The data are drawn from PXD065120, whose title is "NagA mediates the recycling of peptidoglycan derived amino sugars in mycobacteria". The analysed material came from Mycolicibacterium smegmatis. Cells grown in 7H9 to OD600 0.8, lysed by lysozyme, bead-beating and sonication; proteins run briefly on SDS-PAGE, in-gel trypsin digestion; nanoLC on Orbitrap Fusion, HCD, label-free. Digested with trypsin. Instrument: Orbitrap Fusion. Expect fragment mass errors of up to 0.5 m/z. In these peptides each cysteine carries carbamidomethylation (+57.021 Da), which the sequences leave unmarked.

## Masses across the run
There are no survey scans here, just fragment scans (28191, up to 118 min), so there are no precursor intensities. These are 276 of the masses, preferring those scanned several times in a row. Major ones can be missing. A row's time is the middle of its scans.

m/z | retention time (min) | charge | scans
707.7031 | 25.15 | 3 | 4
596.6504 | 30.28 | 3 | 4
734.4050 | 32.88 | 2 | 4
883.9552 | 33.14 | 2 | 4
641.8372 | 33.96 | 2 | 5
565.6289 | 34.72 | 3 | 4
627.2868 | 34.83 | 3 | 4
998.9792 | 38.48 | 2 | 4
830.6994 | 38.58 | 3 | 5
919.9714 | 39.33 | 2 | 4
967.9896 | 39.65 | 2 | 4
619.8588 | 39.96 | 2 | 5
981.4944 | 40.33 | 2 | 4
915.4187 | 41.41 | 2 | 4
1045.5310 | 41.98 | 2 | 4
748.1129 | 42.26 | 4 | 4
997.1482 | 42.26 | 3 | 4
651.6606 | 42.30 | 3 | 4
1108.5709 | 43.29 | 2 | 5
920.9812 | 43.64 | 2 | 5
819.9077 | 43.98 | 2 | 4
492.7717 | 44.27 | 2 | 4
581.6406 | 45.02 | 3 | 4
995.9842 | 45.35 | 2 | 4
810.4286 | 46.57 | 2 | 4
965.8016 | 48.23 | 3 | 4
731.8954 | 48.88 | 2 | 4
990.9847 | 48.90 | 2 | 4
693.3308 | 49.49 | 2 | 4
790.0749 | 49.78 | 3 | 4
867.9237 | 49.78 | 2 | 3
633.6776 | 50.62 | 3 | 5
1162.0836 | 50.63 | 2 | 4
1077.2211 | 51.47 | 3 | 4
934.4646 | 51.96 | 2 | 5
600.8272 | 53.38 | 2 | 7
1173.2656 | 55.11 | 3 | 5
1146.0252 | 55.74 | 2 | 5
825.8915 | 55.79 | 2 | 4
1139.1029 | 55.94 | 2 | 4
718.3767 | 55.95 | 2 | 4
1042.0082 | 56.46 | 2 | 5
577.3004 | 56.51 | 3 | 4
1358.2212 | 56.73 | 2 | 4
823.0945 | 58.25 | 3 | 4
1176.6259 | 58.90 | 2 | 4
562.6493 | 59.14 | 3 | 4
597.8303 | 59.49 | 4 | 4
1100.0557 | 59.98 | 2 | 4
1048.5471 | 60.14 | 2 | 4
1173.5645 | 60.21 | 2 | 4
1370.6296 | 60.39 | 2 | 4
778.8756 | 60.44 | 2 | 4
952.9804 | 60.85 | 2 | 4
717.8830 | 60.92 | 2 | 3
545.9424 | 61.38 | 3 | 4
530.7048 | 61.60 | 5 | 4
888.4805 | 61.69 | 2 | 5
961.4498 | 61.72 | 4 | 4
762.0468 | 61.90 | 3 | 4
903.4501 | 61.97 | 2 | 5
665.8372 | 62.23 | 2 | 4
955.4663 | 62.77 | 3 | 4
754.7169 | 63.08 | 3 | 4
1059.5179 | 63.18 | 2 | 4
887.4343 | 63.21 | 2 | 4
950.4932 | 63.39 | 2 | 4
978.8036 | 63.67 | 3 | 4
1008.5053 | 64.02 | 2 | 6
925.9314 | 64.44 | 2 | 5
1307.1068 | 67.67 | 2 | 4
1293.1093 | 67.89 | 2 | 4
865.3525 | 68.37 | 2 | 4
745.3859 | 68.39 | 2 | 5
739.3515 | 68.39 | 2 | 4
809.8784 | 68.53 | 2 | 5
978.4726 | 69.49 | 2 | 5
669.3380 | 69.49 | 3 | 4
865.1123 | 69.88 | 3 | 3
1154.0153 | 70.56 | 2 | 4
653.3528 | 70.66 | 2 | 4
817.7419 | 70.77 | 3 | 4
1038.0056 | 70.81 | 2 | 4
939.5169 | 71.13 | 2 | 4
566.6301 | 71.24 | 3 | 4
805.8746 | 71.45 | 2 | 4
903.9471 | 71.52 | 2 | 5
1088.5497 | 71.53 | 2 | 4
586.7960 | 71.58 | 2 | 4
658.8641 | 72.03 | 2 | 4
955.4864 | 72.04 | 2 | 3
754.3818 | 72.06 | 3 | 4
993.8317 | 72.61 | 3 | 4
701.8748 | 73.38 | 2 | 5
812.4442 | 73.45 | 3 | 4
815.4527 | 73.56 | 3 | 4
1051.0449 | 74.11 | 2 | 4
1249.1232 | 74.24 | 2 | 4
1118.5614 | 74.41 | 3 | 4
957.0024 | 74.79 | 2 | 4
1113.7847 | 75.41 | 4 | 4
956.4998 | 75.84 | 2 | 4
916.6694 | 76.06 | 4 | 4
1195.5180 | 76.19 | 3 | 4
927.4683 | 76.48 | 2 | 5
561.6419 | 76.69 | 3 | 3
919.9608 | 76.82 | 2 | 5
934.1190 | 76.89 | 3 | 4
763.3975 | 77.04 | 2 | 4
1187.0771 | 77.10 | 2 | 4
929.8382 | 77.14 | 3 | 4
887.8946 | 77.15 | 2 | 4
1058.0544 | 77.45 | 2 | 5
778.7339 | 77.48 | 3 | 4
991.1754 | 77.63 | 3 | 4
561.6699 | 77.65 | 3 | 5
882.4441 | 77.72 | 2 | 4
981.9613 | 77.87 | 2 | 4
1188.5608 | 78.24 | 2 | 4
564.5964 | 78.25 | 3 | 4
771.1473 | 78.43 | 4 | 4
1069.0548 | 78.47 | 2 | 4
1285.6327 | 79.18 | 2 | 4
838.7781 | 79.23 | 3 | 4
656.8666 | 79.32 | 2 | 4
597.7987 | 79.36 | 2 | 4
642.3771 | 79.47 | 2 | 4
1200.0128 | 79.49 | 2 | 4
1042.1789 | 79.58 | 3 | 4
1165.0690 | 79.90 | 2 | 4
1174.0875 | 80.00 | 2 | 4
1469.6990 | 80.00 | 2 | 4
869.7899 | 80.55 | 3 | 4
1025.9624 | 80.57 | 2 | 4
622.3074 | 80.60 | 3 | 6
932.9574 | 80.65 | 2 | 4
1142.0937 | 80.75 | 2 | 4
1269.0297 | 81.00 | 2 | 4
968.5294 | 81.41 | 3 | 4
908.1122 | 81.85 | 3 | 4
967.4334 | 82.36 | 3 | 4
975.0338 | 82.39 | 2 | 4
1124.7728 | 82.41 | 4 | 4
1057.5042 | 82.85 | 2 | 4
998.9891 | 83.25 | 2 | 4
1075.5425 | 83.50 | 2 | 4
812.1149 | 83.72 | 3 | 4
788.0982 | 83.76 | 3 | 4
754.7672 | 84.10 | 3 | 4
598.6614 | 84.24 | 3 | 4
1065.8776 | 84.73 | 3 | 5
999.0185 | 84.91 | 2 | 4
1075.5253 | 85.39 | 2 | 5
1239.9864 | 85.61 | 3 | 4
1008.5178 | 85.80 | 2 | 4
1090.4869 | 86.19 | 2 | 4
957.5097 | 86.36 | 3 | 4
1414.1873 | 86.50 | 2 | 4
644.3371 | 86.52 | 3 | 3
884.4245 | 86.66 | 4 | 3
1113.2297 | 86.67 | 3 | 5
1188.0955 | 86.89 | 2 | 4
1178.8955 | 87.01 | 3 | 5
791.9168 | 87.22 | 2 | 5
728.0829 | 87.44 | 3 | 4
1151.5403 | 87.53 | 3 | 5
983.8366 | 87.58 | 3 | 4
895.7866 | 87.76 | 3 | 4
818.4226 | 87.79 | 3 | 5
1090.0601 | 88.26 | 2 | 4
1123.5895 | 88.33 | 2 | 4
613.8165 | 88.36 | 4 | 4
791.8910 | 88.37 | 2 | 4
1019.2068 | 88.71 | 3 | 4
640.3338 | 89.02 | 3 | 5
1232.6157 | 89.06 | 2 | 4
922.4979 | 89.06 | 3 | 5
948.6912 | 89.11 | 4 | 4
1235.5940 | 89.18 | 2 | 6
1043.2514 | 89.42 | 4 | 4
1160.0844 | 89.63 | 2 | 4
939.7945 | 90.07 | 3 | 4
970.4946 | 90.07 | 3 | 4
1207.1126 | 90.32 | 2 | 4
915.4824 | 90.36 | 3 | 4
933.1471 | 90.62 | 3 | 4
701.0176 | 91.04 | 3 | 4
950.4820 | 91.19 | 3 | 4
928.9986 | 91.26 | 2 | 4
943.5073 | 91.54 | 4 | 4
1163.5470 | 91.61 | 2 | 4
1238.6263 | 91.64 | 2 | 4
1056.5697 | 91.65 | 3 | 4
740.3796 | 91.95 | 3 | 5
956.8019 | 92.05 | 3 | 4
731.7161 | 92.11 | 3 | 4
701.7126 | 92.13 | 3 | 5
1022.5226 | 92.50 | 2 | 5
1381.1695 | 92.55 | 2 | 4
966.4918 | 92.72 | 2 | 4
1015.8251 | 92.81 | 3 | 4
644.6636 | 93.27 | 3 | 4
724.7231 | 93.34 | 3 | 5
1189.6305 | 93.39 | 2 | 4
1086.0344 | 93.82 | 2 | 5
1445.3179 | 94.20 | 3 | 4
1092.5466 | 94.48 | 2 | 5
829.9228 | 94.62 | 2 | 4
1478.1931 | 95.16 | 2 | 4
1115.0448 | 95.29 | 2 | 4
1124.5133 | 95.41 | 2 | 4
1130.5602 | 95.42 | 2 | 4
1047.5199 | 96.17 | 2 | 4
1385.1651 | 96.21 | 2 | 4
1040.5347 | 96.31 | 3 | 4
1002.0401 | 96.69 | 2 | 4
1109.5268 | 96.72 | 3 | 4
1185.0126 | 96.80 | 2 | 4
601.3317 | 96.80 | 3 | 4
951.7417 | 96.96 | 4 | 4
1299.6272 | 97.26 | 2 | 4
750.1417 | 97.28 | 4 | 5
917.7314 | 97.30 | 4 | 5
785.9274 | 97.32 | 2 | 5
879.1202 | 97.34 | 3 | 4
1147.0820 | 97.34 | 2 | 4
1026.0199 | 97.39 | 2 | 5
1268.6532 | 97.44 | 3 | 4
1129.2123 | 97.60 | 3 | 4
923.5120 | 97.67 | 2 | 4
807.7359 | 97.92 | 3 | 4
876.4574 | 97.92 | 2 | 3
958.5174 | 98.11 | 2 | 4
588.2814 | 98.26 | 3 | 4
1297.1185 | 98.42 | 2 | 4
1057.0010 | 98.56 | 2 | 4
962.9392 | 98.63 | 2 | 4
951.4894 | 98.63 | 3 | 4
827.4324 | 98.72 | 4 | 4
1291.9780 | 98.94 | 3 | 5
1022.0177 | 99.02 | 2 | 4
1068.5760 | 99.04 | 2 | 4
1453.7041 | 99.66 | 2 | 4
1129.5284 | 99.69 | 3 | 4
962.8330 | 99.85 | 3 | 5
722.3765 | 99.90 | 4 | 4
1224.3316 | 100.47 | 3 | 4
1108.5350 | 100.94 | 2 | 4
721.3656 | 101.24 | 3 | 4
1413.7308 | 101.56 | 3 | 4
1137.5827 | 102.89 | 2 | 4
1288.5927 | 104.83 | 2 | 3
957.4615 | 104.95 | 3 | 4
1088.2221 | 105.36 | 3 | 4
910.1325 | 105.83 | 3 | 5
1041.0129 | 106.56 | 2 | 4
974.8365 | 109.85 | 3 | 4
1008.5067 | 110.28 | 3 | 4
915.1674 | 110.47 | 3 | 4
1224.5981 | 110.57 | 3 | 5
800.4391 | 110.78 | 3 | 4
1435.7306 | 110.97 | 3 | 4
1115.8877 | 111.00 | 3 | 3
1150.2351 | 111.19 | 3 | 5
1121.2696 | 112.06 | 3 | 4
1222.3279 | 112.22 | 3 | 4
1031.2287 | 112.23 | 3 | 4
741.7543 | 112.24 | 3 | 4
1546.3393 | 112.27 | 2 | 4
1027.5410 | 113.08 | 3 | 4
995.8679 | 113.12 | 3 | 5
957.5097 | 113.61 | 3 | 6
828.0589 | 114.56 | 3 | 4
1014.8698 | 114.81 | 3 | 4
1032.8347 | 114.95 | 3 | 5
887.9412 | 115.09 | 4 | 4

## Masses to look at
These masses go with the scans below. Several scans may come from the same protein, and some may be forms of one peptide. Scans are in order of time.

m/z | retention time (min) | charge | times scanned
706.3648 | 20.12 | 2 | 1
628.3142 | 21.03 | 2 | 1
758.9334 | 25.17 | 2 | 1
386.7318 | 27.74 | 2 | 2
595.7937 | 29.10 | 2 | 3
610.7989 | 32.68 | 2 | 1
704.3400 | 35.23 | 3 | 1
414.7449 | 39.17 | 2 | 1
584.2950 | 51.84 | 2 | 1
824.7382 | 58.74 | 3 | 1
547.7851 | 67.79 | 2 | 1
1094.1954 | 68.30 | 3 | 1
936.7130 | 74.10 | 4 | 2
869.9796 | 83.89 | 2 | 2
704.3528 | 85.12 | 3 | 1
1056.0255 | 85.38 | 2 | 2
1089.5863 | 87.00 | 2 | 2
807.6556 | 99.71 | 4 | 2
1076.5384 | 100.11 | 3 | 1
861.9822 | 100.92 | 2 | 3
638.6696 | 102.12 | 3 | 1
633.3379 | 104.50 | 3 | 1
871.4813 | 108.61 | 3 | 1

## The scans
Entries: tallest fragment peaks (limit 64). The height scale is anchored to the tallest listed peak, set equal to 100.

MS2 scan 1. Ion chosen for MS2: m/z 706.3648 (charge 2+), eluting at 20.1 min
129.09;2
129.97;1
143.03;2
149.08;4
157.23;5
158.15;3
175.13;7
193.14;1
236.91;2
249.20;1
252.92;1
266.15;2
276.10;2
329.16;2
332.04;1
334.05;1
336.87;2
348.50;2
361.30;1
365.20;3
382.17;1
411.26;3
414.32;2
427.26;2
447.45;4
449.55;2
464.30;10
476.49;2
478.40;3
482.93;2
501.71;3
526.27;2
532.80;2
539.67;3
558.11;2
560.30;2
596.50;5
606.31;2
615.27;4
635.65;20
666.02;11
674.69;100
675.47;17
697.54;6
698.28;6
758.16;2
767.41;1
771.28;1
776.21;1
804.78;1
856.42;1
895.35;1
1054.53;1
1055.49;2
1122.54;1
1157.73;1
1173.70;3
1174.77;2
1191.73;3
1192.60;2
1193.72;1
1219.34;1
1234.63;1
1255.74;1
Annotated peaks: 175.13 -> y1; 157.23 -> y1-H2O; 698.28 -> y6-H2O; 266.15 -> a2; 365.20 -> a3; 464.30 -> a4; 697.54 -> prec-H2O²⁺
Rank 1: RHVVM(ox)GANQIDR (prob. 65%)

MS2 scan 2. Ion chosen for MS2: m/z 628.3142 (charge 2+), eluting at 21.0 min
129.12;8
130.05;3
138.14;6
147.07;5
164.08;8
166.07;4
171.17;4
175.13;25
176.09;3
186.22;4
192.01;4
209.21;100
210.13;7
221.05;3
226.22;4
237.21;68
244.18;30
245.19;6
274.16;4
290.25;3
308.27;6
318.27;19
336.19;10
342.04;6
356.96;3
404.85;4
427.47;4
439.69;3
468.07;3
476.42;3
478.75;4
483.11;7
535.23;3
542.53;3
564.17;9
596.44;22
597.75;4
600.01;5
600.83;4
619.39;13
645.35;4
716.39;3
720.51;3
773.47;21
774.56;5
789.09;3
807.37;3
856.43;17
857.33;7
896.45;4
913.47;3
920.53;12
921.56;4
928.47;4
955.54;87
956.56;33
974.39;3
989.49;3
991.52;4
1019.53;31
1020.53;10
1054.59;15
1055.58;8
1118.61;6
Annotated peaks: 175.13 -> y1; 290.25 -> y2; 645.35 -> y5; 716.39 -> y6; 773.47 -> y7; 920.53 -> y8; 1019.53 -> y9; 1118.61 -> y10; 237.21 -> b2; 336.19 -> b3; 318.27 -> b3-H2O; 209.21 -> a2; 308.27 -> a3; 619.39 -> prec-H2O²⁺; 774.56 -> y7 iso1; 921.56 -> y8 iso1; 1020.53 -> y9 iso1
Rank 1: HVVM(ox)GANQIDR (prob. 99%)

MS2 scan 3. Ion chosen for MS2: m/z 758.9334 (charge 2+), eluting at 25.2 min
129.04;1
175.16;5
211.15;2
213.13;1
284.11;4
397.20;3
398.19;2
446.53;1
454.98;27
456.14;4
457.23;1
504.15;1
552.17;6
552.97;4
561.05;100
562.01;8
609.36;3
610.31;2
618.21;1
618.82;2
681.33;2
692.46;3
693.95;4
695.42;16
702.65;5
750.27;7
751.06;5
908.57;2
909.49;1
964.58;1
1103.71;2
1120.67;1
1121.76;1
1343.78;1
Annotated peaks: 175.16 -> y1; 908.57 -> y8; 454.98 -> y8²⁺; 561.05 -> y10²⁺; 702.65 -> y13²⁺; 211.15 -> b2; 397.20 -> b4; 609.36 -> b6; 692.46 -> y6-NH3; 909.49 -> y8 iso1
Rank 1: LPADPDAKPRPLAR (prob. 99%)

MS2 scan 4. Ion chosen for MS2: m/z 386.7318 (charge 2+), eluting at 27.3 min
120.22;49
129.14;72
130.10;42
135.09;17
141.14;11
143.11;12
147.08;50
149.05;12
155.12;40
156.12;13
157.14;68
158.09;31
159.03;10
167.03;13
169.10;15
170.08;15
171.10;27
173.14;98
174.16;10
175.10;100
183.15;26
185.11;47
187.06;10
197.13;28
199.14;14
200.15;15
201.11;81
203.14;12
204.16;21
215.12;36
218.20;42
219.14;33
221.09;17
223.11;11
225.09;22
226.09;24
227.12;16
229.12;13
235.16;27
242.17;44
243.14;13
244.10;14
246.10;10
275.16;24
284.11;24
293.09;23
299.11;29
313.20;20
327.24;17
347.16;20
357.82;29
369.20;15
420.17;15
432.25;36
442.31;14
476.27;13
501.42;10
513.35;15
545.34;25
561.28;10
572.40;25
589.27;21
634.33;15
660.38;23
Annotated peaks: 147.08 -> y1; 218.20 -> y2; 501.42 -> y5; 572.40 -> y6; 201.11 -> b2; 442.31 -> b5; 129.14 -> y1-H2O; 200.15 -> y2-H2O; 313.20 -> y3-H2O; 183.15 -> b2-H2O; 173.14 -> a2; 244.10 -> a3
Rank 1: AEAIGLAK (prob. 30%); alternatively EAVAALAK (prob. 25%)
Another sequence also explains some of the peaks.

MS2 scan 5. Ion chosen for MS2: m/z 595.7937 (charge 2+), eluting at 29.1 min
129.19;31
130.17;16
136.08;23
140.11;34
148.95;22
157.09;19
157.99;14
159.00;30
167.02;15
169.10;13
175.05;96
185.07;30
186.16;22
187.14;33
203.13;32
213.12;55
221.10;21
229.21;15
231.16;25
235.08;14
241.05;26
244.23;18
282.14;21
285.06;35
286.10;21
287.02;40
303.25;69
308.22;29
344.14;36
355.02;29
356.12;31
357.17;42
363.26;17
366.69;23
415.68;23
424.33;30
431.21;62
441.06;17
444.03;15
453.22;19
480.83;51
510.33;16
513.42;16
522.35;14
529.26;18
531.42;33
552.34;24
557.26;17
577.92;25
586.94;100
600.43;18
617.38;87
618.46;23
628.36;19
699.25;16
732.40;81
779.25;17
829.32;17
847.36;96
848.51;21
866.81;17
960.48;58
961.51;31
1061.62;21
Annotated peaks: 175.05 -> y1; 303.25 -> y2; 431.21 -> y3; 617.38 -> y4; 732.40 -> y5; 366.69 -> y5²⁺; 847.36 -> y6; 424.33 -> y6²⁺; 960.48 -> y7; 480.83 -> y7²⁺; 1061.62 -> y8; 531.42 -> y8²⁺; 231.16 -> b2; 344.14 -> b3; 157.09 -> y1-H2O; 285.06 -> y2-H2O; 213.12 -> b2-H2O; 203.13 -> a2; 586.94 -> prec-H2O²⁺; 159.00 -> Imm-W; 618.46 -> y4 iso1; 848.51 -> y6 iso1; 961.51 -> y7 iso1
Rank 1: ETLDDWKQR (prob. 99%)

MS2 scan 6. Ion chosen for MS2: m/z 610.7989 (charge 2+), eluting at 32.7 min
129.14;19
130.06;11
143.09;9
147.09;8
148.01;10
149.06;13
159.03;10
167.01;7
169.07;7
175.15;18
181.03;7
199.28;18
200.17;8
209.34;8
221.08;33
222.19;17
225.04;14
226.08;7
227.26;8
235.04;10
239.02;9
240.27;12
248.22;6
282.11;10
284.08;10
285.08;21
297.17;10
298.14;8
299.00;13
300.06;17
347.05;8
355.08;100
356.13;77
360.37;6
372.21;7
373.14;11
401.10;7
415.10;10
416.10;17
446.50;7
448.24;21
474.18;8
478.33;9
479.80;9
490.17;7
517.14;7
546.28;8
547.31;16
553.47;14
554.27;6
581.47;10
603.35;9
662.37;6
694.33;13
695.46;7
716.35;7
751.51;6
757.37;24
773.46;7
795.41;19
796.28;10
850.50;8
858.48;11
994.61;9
Annotated peaks: 175.15 -> y1; 347.05 -> y3; 448.24 -> y4; 547.31 -> y5; 694.33 -> y6; 795.41 -> y7; 994.61 -> y9; 546.28 -> y10²⁺; 227.26 -> b2; 298.14 -> b3; 773.46 -> b7; 199.28 -> a2; 695.46 -> y6 iso1; 796.28 -> y7 iso1
Rank 1: EPAQTFVTGDR (prob. 90%)

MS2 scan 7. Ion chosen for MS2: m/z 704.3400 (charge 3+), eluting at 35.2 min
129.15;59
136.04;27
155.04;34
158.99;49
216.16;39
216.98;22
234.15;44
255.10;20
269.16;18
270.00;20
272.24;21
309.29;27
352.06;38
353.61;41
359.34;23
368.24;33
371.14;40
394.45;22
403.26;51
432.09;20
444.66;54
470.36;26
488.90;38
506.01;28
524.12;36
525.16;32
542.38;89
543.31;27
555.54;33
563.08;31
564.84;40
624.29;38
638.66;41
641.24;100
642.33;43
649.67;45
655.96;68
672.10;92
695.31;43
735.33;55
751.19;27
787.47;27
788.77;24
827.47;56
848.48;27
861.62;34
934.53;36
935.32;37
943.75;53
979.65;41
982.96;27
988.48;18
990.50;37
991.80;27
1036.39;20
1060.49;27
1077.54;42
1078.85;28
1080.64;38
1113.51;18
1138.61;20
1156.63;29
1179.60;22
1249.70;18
Annotated peaks: 234.15 -> y2; 371.14 -> y3; 542.38 -> y5; 641.24 -> y6; 827.47 -> y7; 990.50 -> y8; 1077.54 -> y9; 1249.70 -> y11; 751.19 -> y13²⁺; 943.75 -> y17²⁺; 991.80 -> y18²⁺; 432.09 -> b9²⁺; 1060.49 -> y9-NH3; 255.10 -> a4; 470.36 -> a6; 129.15 -> b2 or y1-H2O; 982.96 -> b19²⁺ or y18-H2O²⁺; 136.04 -> Imm-Y; 158.99 -> Imm-W; 543.31 -> y5 iso1; 642.33 -> y6 iso1
Rank 1: GAPGNTINHATSYWVGNHSK (prob. 99%)

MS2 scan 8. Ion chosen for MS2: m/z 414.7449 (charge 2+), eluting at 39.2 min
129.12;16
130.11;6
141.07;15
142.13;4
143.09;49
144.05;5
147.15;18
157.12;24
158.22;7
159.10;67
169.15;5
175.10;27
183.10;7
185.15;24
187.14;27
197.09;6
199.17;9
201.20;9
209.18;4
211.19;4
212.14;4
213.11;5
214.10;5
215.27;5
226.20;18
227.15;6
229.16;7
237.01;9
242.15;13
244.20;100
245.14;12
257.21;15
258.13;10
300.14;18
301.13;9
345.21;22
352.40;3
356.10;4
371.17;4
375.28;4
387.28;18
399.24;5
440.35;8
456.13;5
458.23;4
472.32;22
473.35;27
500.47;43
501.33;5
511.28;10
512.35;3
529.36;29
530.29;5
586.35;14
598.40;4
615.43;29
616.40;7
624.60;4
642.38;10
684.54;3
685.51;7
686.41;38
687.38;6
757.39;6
Annotated peaks: 147.15 -> y1; 244.20 -> y2; 345.21 -> y3; 458.23 -> y4; 529.36 -> y5; 642.38 -> y6; 187.14 -> b2; 300.14 -> b3; 371.17 -> b4; 129.12 -> y1-H2O; 226.20 -> y2-H2O; 440.35 -> y4-H2O; 169.15 -> b2-H2O; 159.10 -> a2; 530.29 -> y5 iso1
Rank 1: DALALTPK (prob. 99%)

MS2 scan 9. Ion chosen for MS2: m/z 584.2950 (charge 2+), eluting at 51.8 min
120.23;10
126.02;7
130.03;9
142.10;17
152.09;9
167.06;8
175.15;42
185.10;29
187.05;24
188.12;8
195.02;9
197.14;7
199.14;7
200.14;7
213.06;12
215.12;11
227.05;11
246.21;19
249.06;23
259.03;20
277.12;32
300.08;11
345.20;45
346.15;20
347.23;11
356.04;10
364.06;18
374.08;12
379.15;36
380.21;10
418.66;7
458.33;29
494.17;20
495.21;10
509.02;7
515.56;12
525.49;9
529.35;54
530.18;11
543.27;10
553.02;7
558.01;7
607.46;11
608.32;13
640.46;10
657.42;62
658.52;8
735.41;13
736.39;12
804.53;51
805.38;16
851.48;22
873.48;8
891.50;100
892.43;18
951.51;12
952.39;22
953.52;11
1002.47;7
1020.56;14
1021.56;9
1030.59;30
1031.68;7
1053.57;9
Annotated peaks: 175.15 -> y1; 246.21 -> y2; 345.20 -> y3; 458.33 -> y4; 529.35 -> y5; 657.42 -> y6; 804.53 -> y7; 891.50 -> y8; 1020.56 -> y9; 277.12 -> b2; 364.06 -> b3; 873.48 -> y8-H2O; 1002.47 -> y9-H2O; 259.03 -> b2-H2O; 249.06 -> a2; 120.23 -> Imm-F; 530.18 -> y5 iso1; 658.52 -> y6 iso1; 892.43 -> y8 iso1; 1021.56 -> y9 iso1
Rank 1: M(ox)ESFQALVAR (prob. 99%)

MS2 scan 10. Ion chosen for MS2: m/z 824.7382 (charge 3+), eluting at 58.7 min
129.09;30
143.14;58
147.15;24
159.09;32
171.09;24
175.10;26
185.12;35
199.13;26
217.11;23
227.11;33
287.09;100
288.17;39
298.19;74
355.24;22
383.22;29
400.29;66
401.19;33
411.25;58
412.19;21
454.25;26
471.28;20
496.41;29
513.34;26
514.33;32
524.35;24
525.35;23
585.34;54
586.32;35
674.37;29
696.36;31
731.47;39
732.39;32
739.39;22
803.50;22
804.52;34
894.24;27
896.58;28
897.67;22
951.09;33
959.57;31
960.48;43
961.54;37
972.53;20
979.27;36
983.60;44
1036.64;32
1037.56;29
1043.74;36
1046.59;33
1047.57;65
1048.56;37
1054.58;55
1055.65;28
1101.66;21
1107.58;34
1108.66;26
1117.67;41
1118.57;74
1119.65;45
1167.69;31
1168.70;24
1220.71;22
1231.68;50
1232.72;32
Annotated peaks: 147.15 -> y1; 894.24 -> y18²⁺; 979.27 -> y20²⁺; 1043.74 -> y21²⁺; 171.09 -> b2; 129.09 -> y1-H2O; 143.14 -> a2
Rank 1: GLTDEGLGAHLFLGKGEENSGGADK (prob. 90%)

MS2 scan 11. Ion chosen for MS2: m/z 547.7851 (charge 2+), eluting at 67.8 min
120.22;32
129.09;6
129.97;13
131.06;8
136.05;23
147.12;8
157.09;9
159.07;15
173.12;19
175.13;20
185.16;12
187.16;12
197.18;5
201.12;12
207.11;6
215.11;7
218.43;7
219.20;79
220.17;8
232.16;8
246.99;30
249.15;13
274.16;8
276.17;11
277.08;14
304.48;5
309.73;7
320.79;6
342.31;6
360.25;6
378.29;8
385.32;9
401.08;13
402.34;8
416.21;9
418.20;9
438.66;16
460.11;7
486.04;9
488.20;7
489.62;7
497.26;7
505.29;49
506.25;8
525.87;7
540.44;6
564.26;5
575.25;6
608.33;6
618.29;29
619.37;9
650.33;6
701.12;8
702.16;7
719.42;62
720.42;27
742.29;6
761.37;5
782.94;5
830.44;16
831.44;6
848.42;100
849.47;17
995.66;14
Annotated peaks: 175.13 -> y1; 232.16 -> y2; 418.20 -> y3; 505.29 -> y4; 618.29 -> y5; 309.73 -> y5²⁺; 719.42 -> y6; 360.25 -> y6²⁺; 848.42 -> y7; 246.99 -> b2; 157.09 -> y1-H2O; 215.11 -> y2-NH3; 488.20 -> y4-NH3; 830.44 -> y7-H2O; 219.20 -> a2; 120.22 -> Imm-F; 159.07 -> Imm-W; 506.25 -> y4 iso1; 619.37 -> y5 iso1; 720.42 -> y6 iso1; 849.47 -> y7 iso1
Rank 1: VFETLSWGR (prob. 99%)

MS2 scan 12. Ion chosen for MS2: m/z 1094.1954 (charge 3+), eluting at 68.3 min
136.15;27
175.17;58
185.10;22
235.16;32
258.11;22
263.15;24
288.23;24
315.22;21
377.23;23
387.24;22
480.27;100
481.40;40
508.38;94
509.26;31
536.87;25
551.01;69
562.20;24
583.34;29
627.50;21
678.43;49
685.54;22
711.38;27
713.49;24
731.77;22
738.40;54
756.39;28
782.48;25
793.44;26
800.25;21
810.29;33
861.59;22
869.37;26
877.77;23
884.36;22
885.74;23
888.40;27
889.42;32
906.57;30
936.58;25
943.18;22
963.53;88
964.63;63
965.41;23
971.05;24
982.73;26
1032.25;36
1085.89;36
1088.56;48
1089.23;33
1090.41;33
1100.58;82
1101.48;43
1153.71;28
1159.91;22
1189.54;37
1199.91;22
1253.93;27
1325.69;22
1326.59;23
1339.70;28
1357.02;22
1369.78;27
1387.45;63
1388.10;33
Annotated peaks: 175.17 -> y1; 377.23 -> y3; 678.43 -> y6; 793.44 -> y7; 906.57 -> y8; 963.53 -> y9; 1100.58 -> y10; 551.01 -> y10²⁺; 738.40 -> y13²⁺; 889.42 -> y16²⁺; 982.73 -> y18²⁺; 1032.25 -> y19²⁺; 1153.71 -> y21²⁺; 1189.54 -> y22²⁺; 1253.93 -> y23²⁺; 1387.45 -> y26²⁺; 971.05 -> y27³⁺; 258.11 -> b3; 508.38 -> b5; 1159.91 -> b22²⁺; 1388.10 -> b27²⁺; 888.40 -> y8-H2O; 1088.56 -> prec-H2O³⁺; 509.26 -> b5 iso1; 964.63 -> y9 iso1; 1101.48 -> y10 iso1
Rank 1: AVSLHPGIEADQVADNTSFEVHGLDTAETTR (prob. 99%)

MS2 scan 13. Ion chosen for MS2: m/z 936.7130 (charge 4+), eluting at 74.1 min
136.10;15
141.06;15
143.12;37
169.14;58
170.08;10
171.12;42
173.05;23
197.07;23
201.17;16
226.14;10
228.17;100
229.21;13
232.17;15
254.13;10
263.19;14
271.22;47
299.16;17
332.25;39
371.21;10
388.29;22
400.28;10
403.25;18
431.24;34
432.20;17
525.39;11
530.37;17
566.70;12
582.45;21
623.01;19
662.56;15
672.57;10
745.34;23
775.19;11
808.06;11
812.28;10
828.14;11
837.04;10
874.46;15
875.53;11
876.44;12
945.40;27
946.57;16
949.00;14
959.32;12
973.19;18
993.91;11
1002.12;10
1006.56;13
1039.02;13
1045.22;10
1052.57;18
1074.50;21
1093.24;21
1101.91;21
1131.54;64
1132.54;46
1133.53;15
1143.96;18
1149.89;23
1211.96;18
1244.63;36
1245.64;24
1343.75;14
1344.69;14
Annotated peaks: 232.17 -> y2; 388.29 -> y4; 525.39 -> y5; 263.19 -> y5²⁺; 582.45 -> y6; 745.34 -> y7; 874.46 -> y8; 945.40 -> y9; 1074.50 -> y10; 1131.54 -> y11; 1244.63 -> y12; 623.01 -> y12²⁺; 1343.75 -> y13; 672.57 -> y13²⁺; 808.06 -> y16²⁺; 876.44 -> y25³⁺; 1039.02 -> y30³⁺; 171.12 -> b2; 228.17 -> b3; 299.16 -> b4; 371.21 -> y4-NH3; 143.12 -> a2; 271.22 -> a4; 136.10 -> Imm-Y; 875.53 -> y8 iso1; 946.57 -> y9 iso1; 1132.54 -> y11 iso1; 1245.64 -> y12 iso1; 1344.69 -> y13 iso1
Rank 1: GLGAPAYVVTSTGPDHDKEFSATVVIGEAEYGHGVGR (prob. 99%)

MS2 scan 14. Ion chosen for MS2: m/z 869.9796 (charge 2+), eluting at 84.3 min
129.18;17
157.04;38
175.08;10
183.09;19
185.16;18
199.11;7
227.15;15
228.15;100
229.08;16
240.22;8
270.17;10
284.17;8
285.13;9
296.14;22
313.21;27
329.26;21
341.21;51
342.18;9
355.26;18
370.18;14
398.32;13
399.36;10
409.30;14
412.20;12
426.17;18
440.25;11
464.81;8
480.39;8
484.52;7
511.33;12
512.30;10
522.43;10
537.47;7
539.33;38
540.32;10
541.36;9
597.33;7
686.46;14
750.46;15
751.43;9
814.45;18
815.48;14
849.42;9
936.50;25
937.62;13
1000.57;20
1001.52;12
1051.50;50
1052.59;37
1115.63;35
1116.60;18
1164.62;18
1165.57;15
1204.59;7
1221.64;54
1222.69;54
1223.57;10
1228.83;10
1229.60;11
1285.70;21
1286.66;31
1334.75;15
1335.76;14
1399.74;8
Annotated peaks: 175.08 -> y1; 329.26 -> y3; 539.33 -> y5; 686.46 -> y6; 814.45 -> y7; 1000.57 -> y9; 1115.63 -> y10; 1285.70 -> y12; 157.04 -> b2; 228.15 -> b3; 341.21 -> b4; 511.33 -> b6; 522.43 -> y5-NH3; 129.18 -> a2; 313.21 -> a4; 540.32 -> y5 iso1; 1001.52 -> y9 iso1; 1116.60 -> y10 iso1
Rank 1: GVALLGIDSVQM(ox)PIGPR (prob. 99%)

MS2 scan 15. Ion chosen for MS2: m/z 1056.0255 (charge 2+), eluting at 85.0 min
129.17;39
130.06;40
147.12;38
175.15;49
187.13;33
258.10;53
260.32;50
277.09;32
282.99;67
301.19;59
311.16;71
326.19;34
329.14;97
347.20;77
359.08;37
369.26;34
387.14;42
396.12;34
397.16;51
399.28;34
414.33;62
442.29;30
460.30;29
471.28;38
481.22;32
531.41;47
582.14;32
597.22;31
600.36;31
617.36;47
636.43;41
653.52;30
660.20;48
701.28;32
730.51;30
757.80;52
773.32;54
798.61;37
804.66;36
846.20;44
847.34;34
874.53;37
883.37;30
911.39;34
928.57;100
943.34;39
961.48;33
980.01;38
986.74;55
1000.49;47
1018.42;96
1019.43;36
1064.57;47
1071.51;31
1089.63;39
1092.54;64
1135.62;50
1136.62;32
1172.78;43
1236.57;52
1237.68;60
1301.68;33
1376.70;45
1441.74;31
Annotated peaks: 175.15 -> y1; 347.20 -> y3; 460.30 -> y4; 531.41 -> y5; 1064.57 -> y10; 1135.62 -> y11; 1236.57 -> y12; 187.13 -> b2; 258.10 -> b3; 329.14 -> b4; 600.36 -> b7; 311.16 -> b4-H2O; 481.22 -> b6-H2O; 442.29 -> b5 or y4-H2O; 1136.62 -> y11 iso1
Rank 1: EGAAIGTAGFTAAM(ox)SVEAITAR (prob. 99%)

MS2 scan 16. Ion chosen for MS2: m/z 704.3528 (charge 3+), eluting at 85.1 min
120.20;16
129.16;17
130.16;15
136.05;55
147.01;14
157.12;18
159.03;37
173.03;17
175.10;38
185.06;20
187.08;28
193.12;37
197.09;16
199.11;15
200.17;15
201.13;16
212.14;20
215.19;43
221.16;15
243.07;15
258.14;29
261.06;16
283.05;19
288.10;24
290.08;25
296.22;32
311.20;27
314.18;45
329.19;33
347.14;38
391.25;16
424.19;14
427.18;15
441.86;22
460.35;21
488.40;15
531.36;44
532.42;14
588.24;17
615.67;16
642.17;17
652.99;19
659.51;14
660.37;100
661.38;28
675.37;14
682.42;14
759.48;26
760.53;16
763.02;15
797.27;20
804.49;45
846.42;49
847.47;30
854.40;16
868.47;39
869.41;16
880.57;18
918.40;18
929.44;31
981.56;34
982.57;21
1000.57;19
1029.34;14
Same neutral mass as scan 15, at another charge and at about the same time. The peaks in common include scan 15's b2, b3, b4, y1, y3, y4 and y5.
Annotated peaks: 175.10 -> y1; 347.14 -> y3; 460.35 -> y4; 531.36 -> y5; 660.37 -> y6; 759.48 -> y7; 846.42 -> y8; 187.08 -> b2; 258.14 -> b3; 329.19 -> b4; 157.12 -> y1-H2O; 311.20 -> b4-H2O; 424.19 -> b5-H2O; 159.03 -> a2; 120.20 -> Imm-F; 532.42 -> y5 iso1; 661.38 -> y6 iso1; 760.53 -> y7 iso1; 847.47 -> y8 iso1
Rank 1: EGAAIGTAGFTAAM(ox)SVEAITAR (prob. 99%)

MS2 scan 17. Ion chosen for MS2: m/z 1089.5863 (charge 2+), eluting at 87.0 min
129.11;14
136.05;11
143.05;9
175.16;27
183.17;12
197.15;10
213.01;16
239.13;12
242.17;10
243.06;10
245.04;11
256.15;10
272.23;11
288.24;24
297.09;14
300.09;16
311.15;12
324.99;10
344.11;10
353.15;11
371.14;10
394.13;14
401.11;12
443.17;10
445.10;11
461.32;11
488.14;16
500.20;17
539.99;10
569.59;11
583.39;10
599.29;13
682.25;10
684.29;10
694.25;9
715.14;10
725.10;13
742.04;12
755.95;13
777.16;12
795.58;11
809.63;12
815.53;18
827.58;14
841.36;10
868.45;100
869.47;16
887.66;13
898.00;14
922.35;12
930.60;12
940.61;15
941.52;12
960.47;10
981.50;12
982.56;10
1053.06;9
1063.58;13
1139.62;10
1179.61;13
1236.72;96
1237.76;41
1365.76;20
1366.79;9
Annotated peaks: 175.16 -> y1; 288.24 -> y2; 868.45 -> y8; 981.50 -> y9; 1139.62 -> y11; 1236.72 -> y12; 1365.76 -> y13; 300.09 -> b3; 599.29 -> b6; 682.25 -> b7-H2O; 1179.61 -> b12-H2O; 272.23 -> a3; 869.47 -> y8 iso1; 982.56 -> y9 iso1; 1237.76 -> y12 iso1; 1366.79 -> y13 iso1
Rank 1: VEAGLETLEPSALPPGEVTIR (prob. 99%)

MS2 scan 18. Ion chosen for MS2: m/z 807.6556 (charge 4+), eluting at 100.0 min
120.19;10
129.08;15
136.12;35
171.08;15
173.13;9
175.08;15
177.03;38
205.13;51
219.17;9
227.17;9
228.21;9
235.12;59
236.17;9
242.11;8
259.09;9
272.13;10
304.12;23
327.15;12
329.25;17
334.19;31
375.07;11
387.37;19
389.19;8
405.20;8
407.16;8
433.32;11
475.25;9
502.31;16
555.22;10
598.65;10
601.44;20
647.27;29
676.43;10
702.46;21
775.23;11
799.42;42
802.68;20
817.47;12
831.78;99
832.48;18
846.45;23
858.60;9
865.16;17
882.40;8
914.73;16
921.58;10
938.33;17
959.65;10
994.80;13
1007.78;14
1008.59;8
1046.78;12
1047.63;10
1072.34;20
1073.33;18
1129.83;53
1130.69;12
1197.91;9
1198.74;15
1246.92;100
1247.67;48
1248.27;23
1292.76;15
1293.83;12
Annotated peaks: 175.08 -> y1; 387.37 -> y3; 502.31 -> y4; 601.44 -> y5; 914.73 -> y16²⁺; 1007.78 -> y17²⁺; 1072.34 -> y18²⁺; 1129.83 -> y19²⁺; 799.42 -> y20³⁺; 1246.92 -> y21²⁺; 831.78 -> y21³⁺; 205.13 -> b2; 304.12 -> b3; 177.03 -> a2; 120.19 -> Imm-F; 136.12 -> Imm-Y
Rank 1: GFVYAVVPHDEWSEARPEEVESIVDIVR (prob. 99%)

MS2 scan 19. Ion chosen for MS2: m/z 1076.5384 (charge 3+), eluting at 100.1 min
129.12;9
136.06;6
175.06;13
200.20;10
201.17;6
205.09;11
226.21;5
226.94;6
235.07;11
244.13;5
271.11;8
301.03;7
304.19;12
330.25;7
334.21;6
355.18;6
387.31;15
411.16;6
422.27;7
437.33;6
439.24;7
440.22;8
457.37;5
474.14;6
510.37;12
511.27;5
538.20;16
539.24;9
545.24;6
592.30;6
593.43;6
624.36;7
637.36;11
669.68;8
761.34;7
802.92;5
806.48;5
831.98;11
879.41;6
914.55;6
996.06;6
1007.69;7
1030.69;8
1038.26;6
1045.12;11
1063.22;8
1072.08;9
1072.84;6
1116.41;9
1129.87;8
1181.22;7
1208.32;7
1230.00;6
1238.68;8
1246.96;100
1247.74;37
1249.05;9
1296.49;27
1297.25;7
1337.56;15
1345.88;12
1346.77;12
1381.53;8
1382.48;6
The same neutral mass as scan 18, in a different charge state and at about the same time. Recurring here: scan 18's b2, b3, y1, y3, y16²⁺, y17²⁺, y18²⁺ and y21²⁺.
Annotated peaks: 175.06 -> y1; 387.31 -> y3; 806.48 -> y14²⁺; 914.55 -> y16²⁺; 1007.69 -> y17²⁺; 1072.08 -> y18²⁺; 1246.96 -> y21²⁺; 1296.49 -> y22²⁺; 1345.88 -> y23²⁺; 205.09 -> b2; 304.19 -> b3; 637.36 -> b6; 439.24 -> a4; 510.37 -> a5; 538.20 -> b5 or y14³⁺; 1249.05 -> b22-NH3²⁺ or b22-H2O²⁺; 136.06 -> Imm-Y
Rank 1: GFVYAVVPHDEWSEARPEEVESIVDIVR (prob. 99%)

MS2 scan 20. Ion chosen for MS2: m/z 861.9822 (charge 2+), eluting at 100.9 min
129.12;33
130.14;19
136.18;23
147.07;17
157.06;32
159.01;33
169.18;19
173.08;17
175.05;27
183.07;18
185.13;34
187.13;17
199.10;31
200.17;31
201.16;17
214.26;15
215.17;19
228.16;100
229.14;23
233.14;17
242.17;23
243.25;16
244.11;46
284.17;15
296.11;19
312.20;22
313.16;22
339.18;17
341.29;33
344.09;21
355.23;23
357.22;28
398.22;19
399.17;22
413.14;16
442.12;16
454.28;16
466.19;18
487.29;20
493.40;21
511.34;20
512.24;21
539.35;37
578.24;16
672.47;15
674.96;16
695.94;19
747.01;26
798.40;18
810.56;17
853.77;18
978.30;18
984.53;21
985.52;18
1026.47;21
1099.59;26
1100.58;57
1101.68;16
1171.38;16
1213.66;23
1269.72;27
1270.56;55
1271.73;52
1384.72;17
Compared with scan 14, this peptide measures about 15.99 Da lighter. Shared peaks include that scan's b2, b3, b4, b6, y1 and y5. Moved by the same mass: that scan's y7 to 798.40, y9 to 984.53, y10 to 1099.59, y12 to 1269.72.
Annotated peaks: 175.05 -> y1; 539.35 -> y5; 798.40 -> y7; 984.53 -> y9; 1099.59 -> y10; 1269.72 -> y12; 157.06 -> b2; 228.16 -> b3; 341.29 -> b4; 454.28 -> b5; 511.34 -> b6; 312.20 -> y3-NH3; 493.40 -> b6-H2O; 129.12 -> a2; 200.17 -> a3
Rank 1: GVALLGIDSVQMPIGPR (prob. 99%)

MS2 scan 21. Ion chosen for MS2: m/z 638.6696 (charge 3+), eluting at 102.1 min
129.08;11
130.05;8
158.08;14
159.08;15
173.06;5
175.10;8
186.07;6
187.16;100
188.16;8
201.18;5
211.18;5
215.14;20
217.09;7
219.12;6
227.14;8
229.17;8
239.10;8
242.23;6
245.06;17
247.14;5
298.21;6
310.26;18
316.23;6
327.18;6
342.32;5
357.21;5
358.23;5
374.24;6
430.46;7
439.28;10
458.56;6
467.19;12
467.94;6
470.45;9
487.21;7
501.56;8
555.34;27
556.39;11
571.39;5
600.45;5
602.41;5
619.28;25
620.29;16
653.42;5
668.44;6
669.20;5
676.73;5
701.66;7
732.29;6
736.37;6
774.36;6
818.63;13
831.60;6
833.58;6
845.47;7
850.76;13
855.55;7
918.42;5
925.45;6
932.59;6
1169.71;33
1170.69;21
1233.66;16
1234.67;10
Annotated peaks: 175.10 -> y1; 619.28 -> y5; 732.29 -> y6; 918.42 -> y7; 1233.66 -> y10; 736.37 -> y12²⁺; 850.76 -> y14²⁺; 215.14 -> b2; 925.45 -> b8; 158.08 -> y1-NH3; 245.06 -> y2-NH3; 357.21 -> y3-H2O; 358.23 -> y3-NH3; 187.16 -> a2; 310.26 -> b3-H2O or y5²⁺; 159.08 -> Imm-W; 1234.67 -> y10 iso1
Rank 1: TLLDTHPFAWLPM(ox)LSR (prob. 99%)

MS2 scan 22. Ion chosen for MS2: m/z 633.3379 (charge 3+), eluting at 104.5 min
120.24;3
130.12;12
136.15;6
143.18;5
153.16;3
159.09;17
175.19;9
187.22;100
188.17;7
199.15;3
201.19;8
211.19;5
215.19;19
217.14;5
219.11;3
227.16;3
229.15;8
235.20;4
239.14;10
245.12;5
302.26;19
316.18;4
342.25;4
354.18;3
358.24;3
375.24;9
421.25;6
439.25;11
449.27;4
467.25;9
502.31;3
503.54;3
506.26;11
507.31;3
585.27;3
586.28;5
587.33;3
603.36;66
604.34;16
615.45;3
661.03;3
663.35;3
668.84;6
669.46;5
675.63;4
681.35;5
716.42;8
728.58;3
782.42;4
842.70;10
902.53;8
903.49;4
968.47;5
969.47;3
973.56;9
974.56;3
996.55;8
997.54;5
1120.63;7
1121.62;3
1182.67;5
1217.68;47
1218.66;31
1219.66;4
Compared with scan 21, the neutral mass is about 16.00 Da lighter. The peaks in common include scan 21's b2 and y1. Moved by the same mass, divided by the ion's charge: that scan's y5 to 603.36, y6 to 716.42, y7 to 902.53, y10 to 1217.68, y12²⁺ to 728.58.
Annotated peaks: 175.19 -> y1; 375.24 -> y3; 506.26 -> y4; 603.36 -> y5; 302.26 -> y5²⁺; 716.42 -> y6; 902.53 -> y7; 973.56 -> y8; 1120.63 -> y9; 1217.68 -> y10; 728.58 -> y12²⁺; 842.70 -> y14²⁺; 215.19 -> b2; 681.35 -> b6; 996.55 -> b9; 1182.67 -> b10; 245.12 -> y2-NH3; 358.24 -> y3-NH3; 585.27 -> y5-H2O; 586.28 -> y5-NH3; 663.35 -> b6-H2O; 187.22 -> a2; 120.24 -> Imm-F; 159.09 -> Imm-W; 507.31 -> y4 iso1; 604.34 -> y5 iso1; 903.49 -> y7 iso1; 974.56 -> y8 iso1; 997.54 -> b9 iso1; 1121.62 -> y9 iso1; 1218.66 -> y10 iso1
Rank 1: TLLDTHPFAWLPMLSR (prob. 99%)

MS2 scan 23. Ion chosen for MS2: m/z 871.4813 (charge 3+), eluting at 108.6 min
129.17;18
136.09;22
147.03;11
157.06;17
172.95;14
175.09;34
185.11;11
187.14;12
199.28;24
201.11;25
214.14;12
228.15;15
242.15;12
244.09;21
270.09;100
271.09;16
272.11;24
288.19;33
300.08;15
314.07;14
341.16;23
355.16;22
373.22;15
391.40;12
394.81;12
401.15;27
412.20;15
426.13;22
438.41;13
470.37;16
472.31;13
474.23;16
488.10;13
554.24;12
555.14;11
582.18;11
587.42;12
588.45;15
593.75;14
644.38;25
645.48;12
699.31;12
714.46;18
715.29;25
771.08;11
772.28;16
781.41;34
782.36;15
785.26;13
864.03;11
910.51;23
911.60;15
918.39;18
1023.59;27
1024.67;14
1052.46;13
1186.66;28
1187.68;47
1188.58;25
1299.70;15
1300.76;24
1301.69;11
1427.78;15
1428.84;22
Annotated peaks: 373.22 -> y3; 187.14 -> y3²⁺; 474.23 -> y4; 587.42 -> y5; 644.38 -> y6; 781.41 -> y7; 391.40 -> y7²⁺; 910.51 -> y8; 1023.59 -> y9; 1186.66 -> y10; 1299.70 -> y11; 1427.78 -> y13; 771.08 -> y14²⁺; 288.19 -> b3; 401.15 -> b4; 472.31 -> b5; 270.09 -> b3-H2O; 147.03 -> a2; 157.06 -> b2-H2O or y1-H2O; 175.09 -> y1 or b2; 593.75 -> b12²⁺ or y10²⁺; 136.09 -> Imm-Y; 645.48 -> y6 iso1; 782.36 -> y7 iso1; 911.60 -> y8 iso1; 1024.67 -> y9 iso1
Rank 1: SSILADGVESLLGAIYLEHGLTVVR (prob. 99%)

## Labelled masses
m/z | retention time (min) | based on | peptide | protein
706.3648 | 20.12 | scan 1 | RHVVM(ox)GANQIDR (uncertain) | Coenzyme A transferase, subunit B (A0R4Z1), if the peptide is right
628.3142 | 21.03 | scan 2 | HVVM(ox)GANQIDR | Coenzyme A transferase, subunit B (A0R4Z1)
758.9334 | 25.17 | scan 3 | LPADPDAKPRPLAR | Alcohol dehydrogenase (A0QU52)
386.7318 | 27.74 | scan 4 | AEAIGLAK (only a guess) | Short-chain dehydrogenase/reductase SDR (I7G970), if the peptide is right
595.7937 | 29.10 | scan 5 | ETLDDWKQR | Glycine cleavage T protein (Aminomethyl transferase) (I7G8V2)
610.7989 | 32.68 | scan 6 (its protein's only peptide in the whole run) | EPAQTFVTGDR | Glyoxalase/bleomycin resistance protein/dioxygenase (I7FRD2) (rests on one peptide)
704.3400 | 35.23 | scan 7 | GAPGNTINHATSYWVGNHSK | Coenzyme A transferase, subunit B (A0R4Z1)
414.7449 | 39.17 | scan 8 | DALALTPK | Alcohol dehydrogenase (A0QU52)
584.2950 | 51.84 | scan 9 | M(ox)ESFQALVAR | Alcohol dehydrogenase (A0QU52)
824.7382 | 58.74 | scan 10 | GLTDEGLGAHLFLGKGEENSGGADK | rnc
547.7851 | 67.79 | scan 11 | VFETLSWGR | Coenzyme A transferase, subunit B (A0R4Z1)
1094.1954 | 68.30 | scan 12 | AVSLHPGIEADQVADNTSFEVHGLDTAETTR | Coenzyme A transferase, subunit B (A0R4Z1)
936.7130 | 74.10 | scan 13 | GLGAPAYVVTSTGPDHDKEFSATVVIGEAEYGHGVGR | rnc
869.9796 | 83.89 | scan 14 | GVALLGIDSVQM(ox)PIGPR | Alcohol dehydrogenase (A0QU52)
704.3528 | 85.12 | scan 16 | EGAAIGTAGFTAAM(ox)SVEAITAR | Alcohol dehydrogenase (A0QU52)
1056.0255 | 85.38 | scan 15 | EGAAIGTAGFTAAM(ox)SVEAITAR | Alcohol dehydrogenase (A0QU52)
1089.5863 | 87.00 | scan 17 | VEAGLETLEPSALPPGEVTIR | Alcohol dehydrogenase (A0QU52)
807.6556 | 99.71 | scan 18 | GFVYAVVPHDEWSEARPEEVESIVDIVR | DHH family protein (A0QVM9)
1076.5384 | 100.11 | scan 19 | GFVYAVVPHDEWSEARPEEVESIVDIVR | DHH family protein (A0QVM9)
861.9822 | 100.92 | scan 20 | GVALLGIDSVQMPIGPR | Alcohol dehydrogenase (A0QU52)
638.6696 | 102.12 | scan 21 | TLLDTHPFAWLPM(ox)LSR | DHH family protein (A0QVM9)
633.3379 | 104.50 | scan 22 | TLLDTHPFAWLPMLSR | DHH family protein (A0QVM9)
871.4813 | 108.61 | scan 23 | SSILADGVESLLGAIYLEHGLTVVR | rnc

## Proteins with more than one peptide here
- Scans 2, 7, 11 and 12: 4 peptides of Coenzyme A transferase, subunit B (MSMEG_6003, A0R4Z1). These scans cover residues 79-87, 89-99, 123-142 and 193-223 of its 249 residues. Scan 1 may belong here too.
- Scans 3, 8, 9, 14, 15, 16, 17 and 20: 6 peptides of Alcohol dehydrogenase (MSMEG_2079, A0QU52). These scans cover residues 1-10, 16-36, 46-53, 122-143, 201-214 and 264-280 of its 332 residues.
- Scans 10, 13 and 23: 3 peptides of Ribonuclease 3 (rnc, A0QV20). These scans cover residues 90-139 and 174-210 of its 230 residues.
- Scans 18, 19, 21 and 22: 2 peptides of DHH family protein (MSMEG_2630, A0QVM9). These scans cover residues 216-231 and 247-274 of its 340 residues.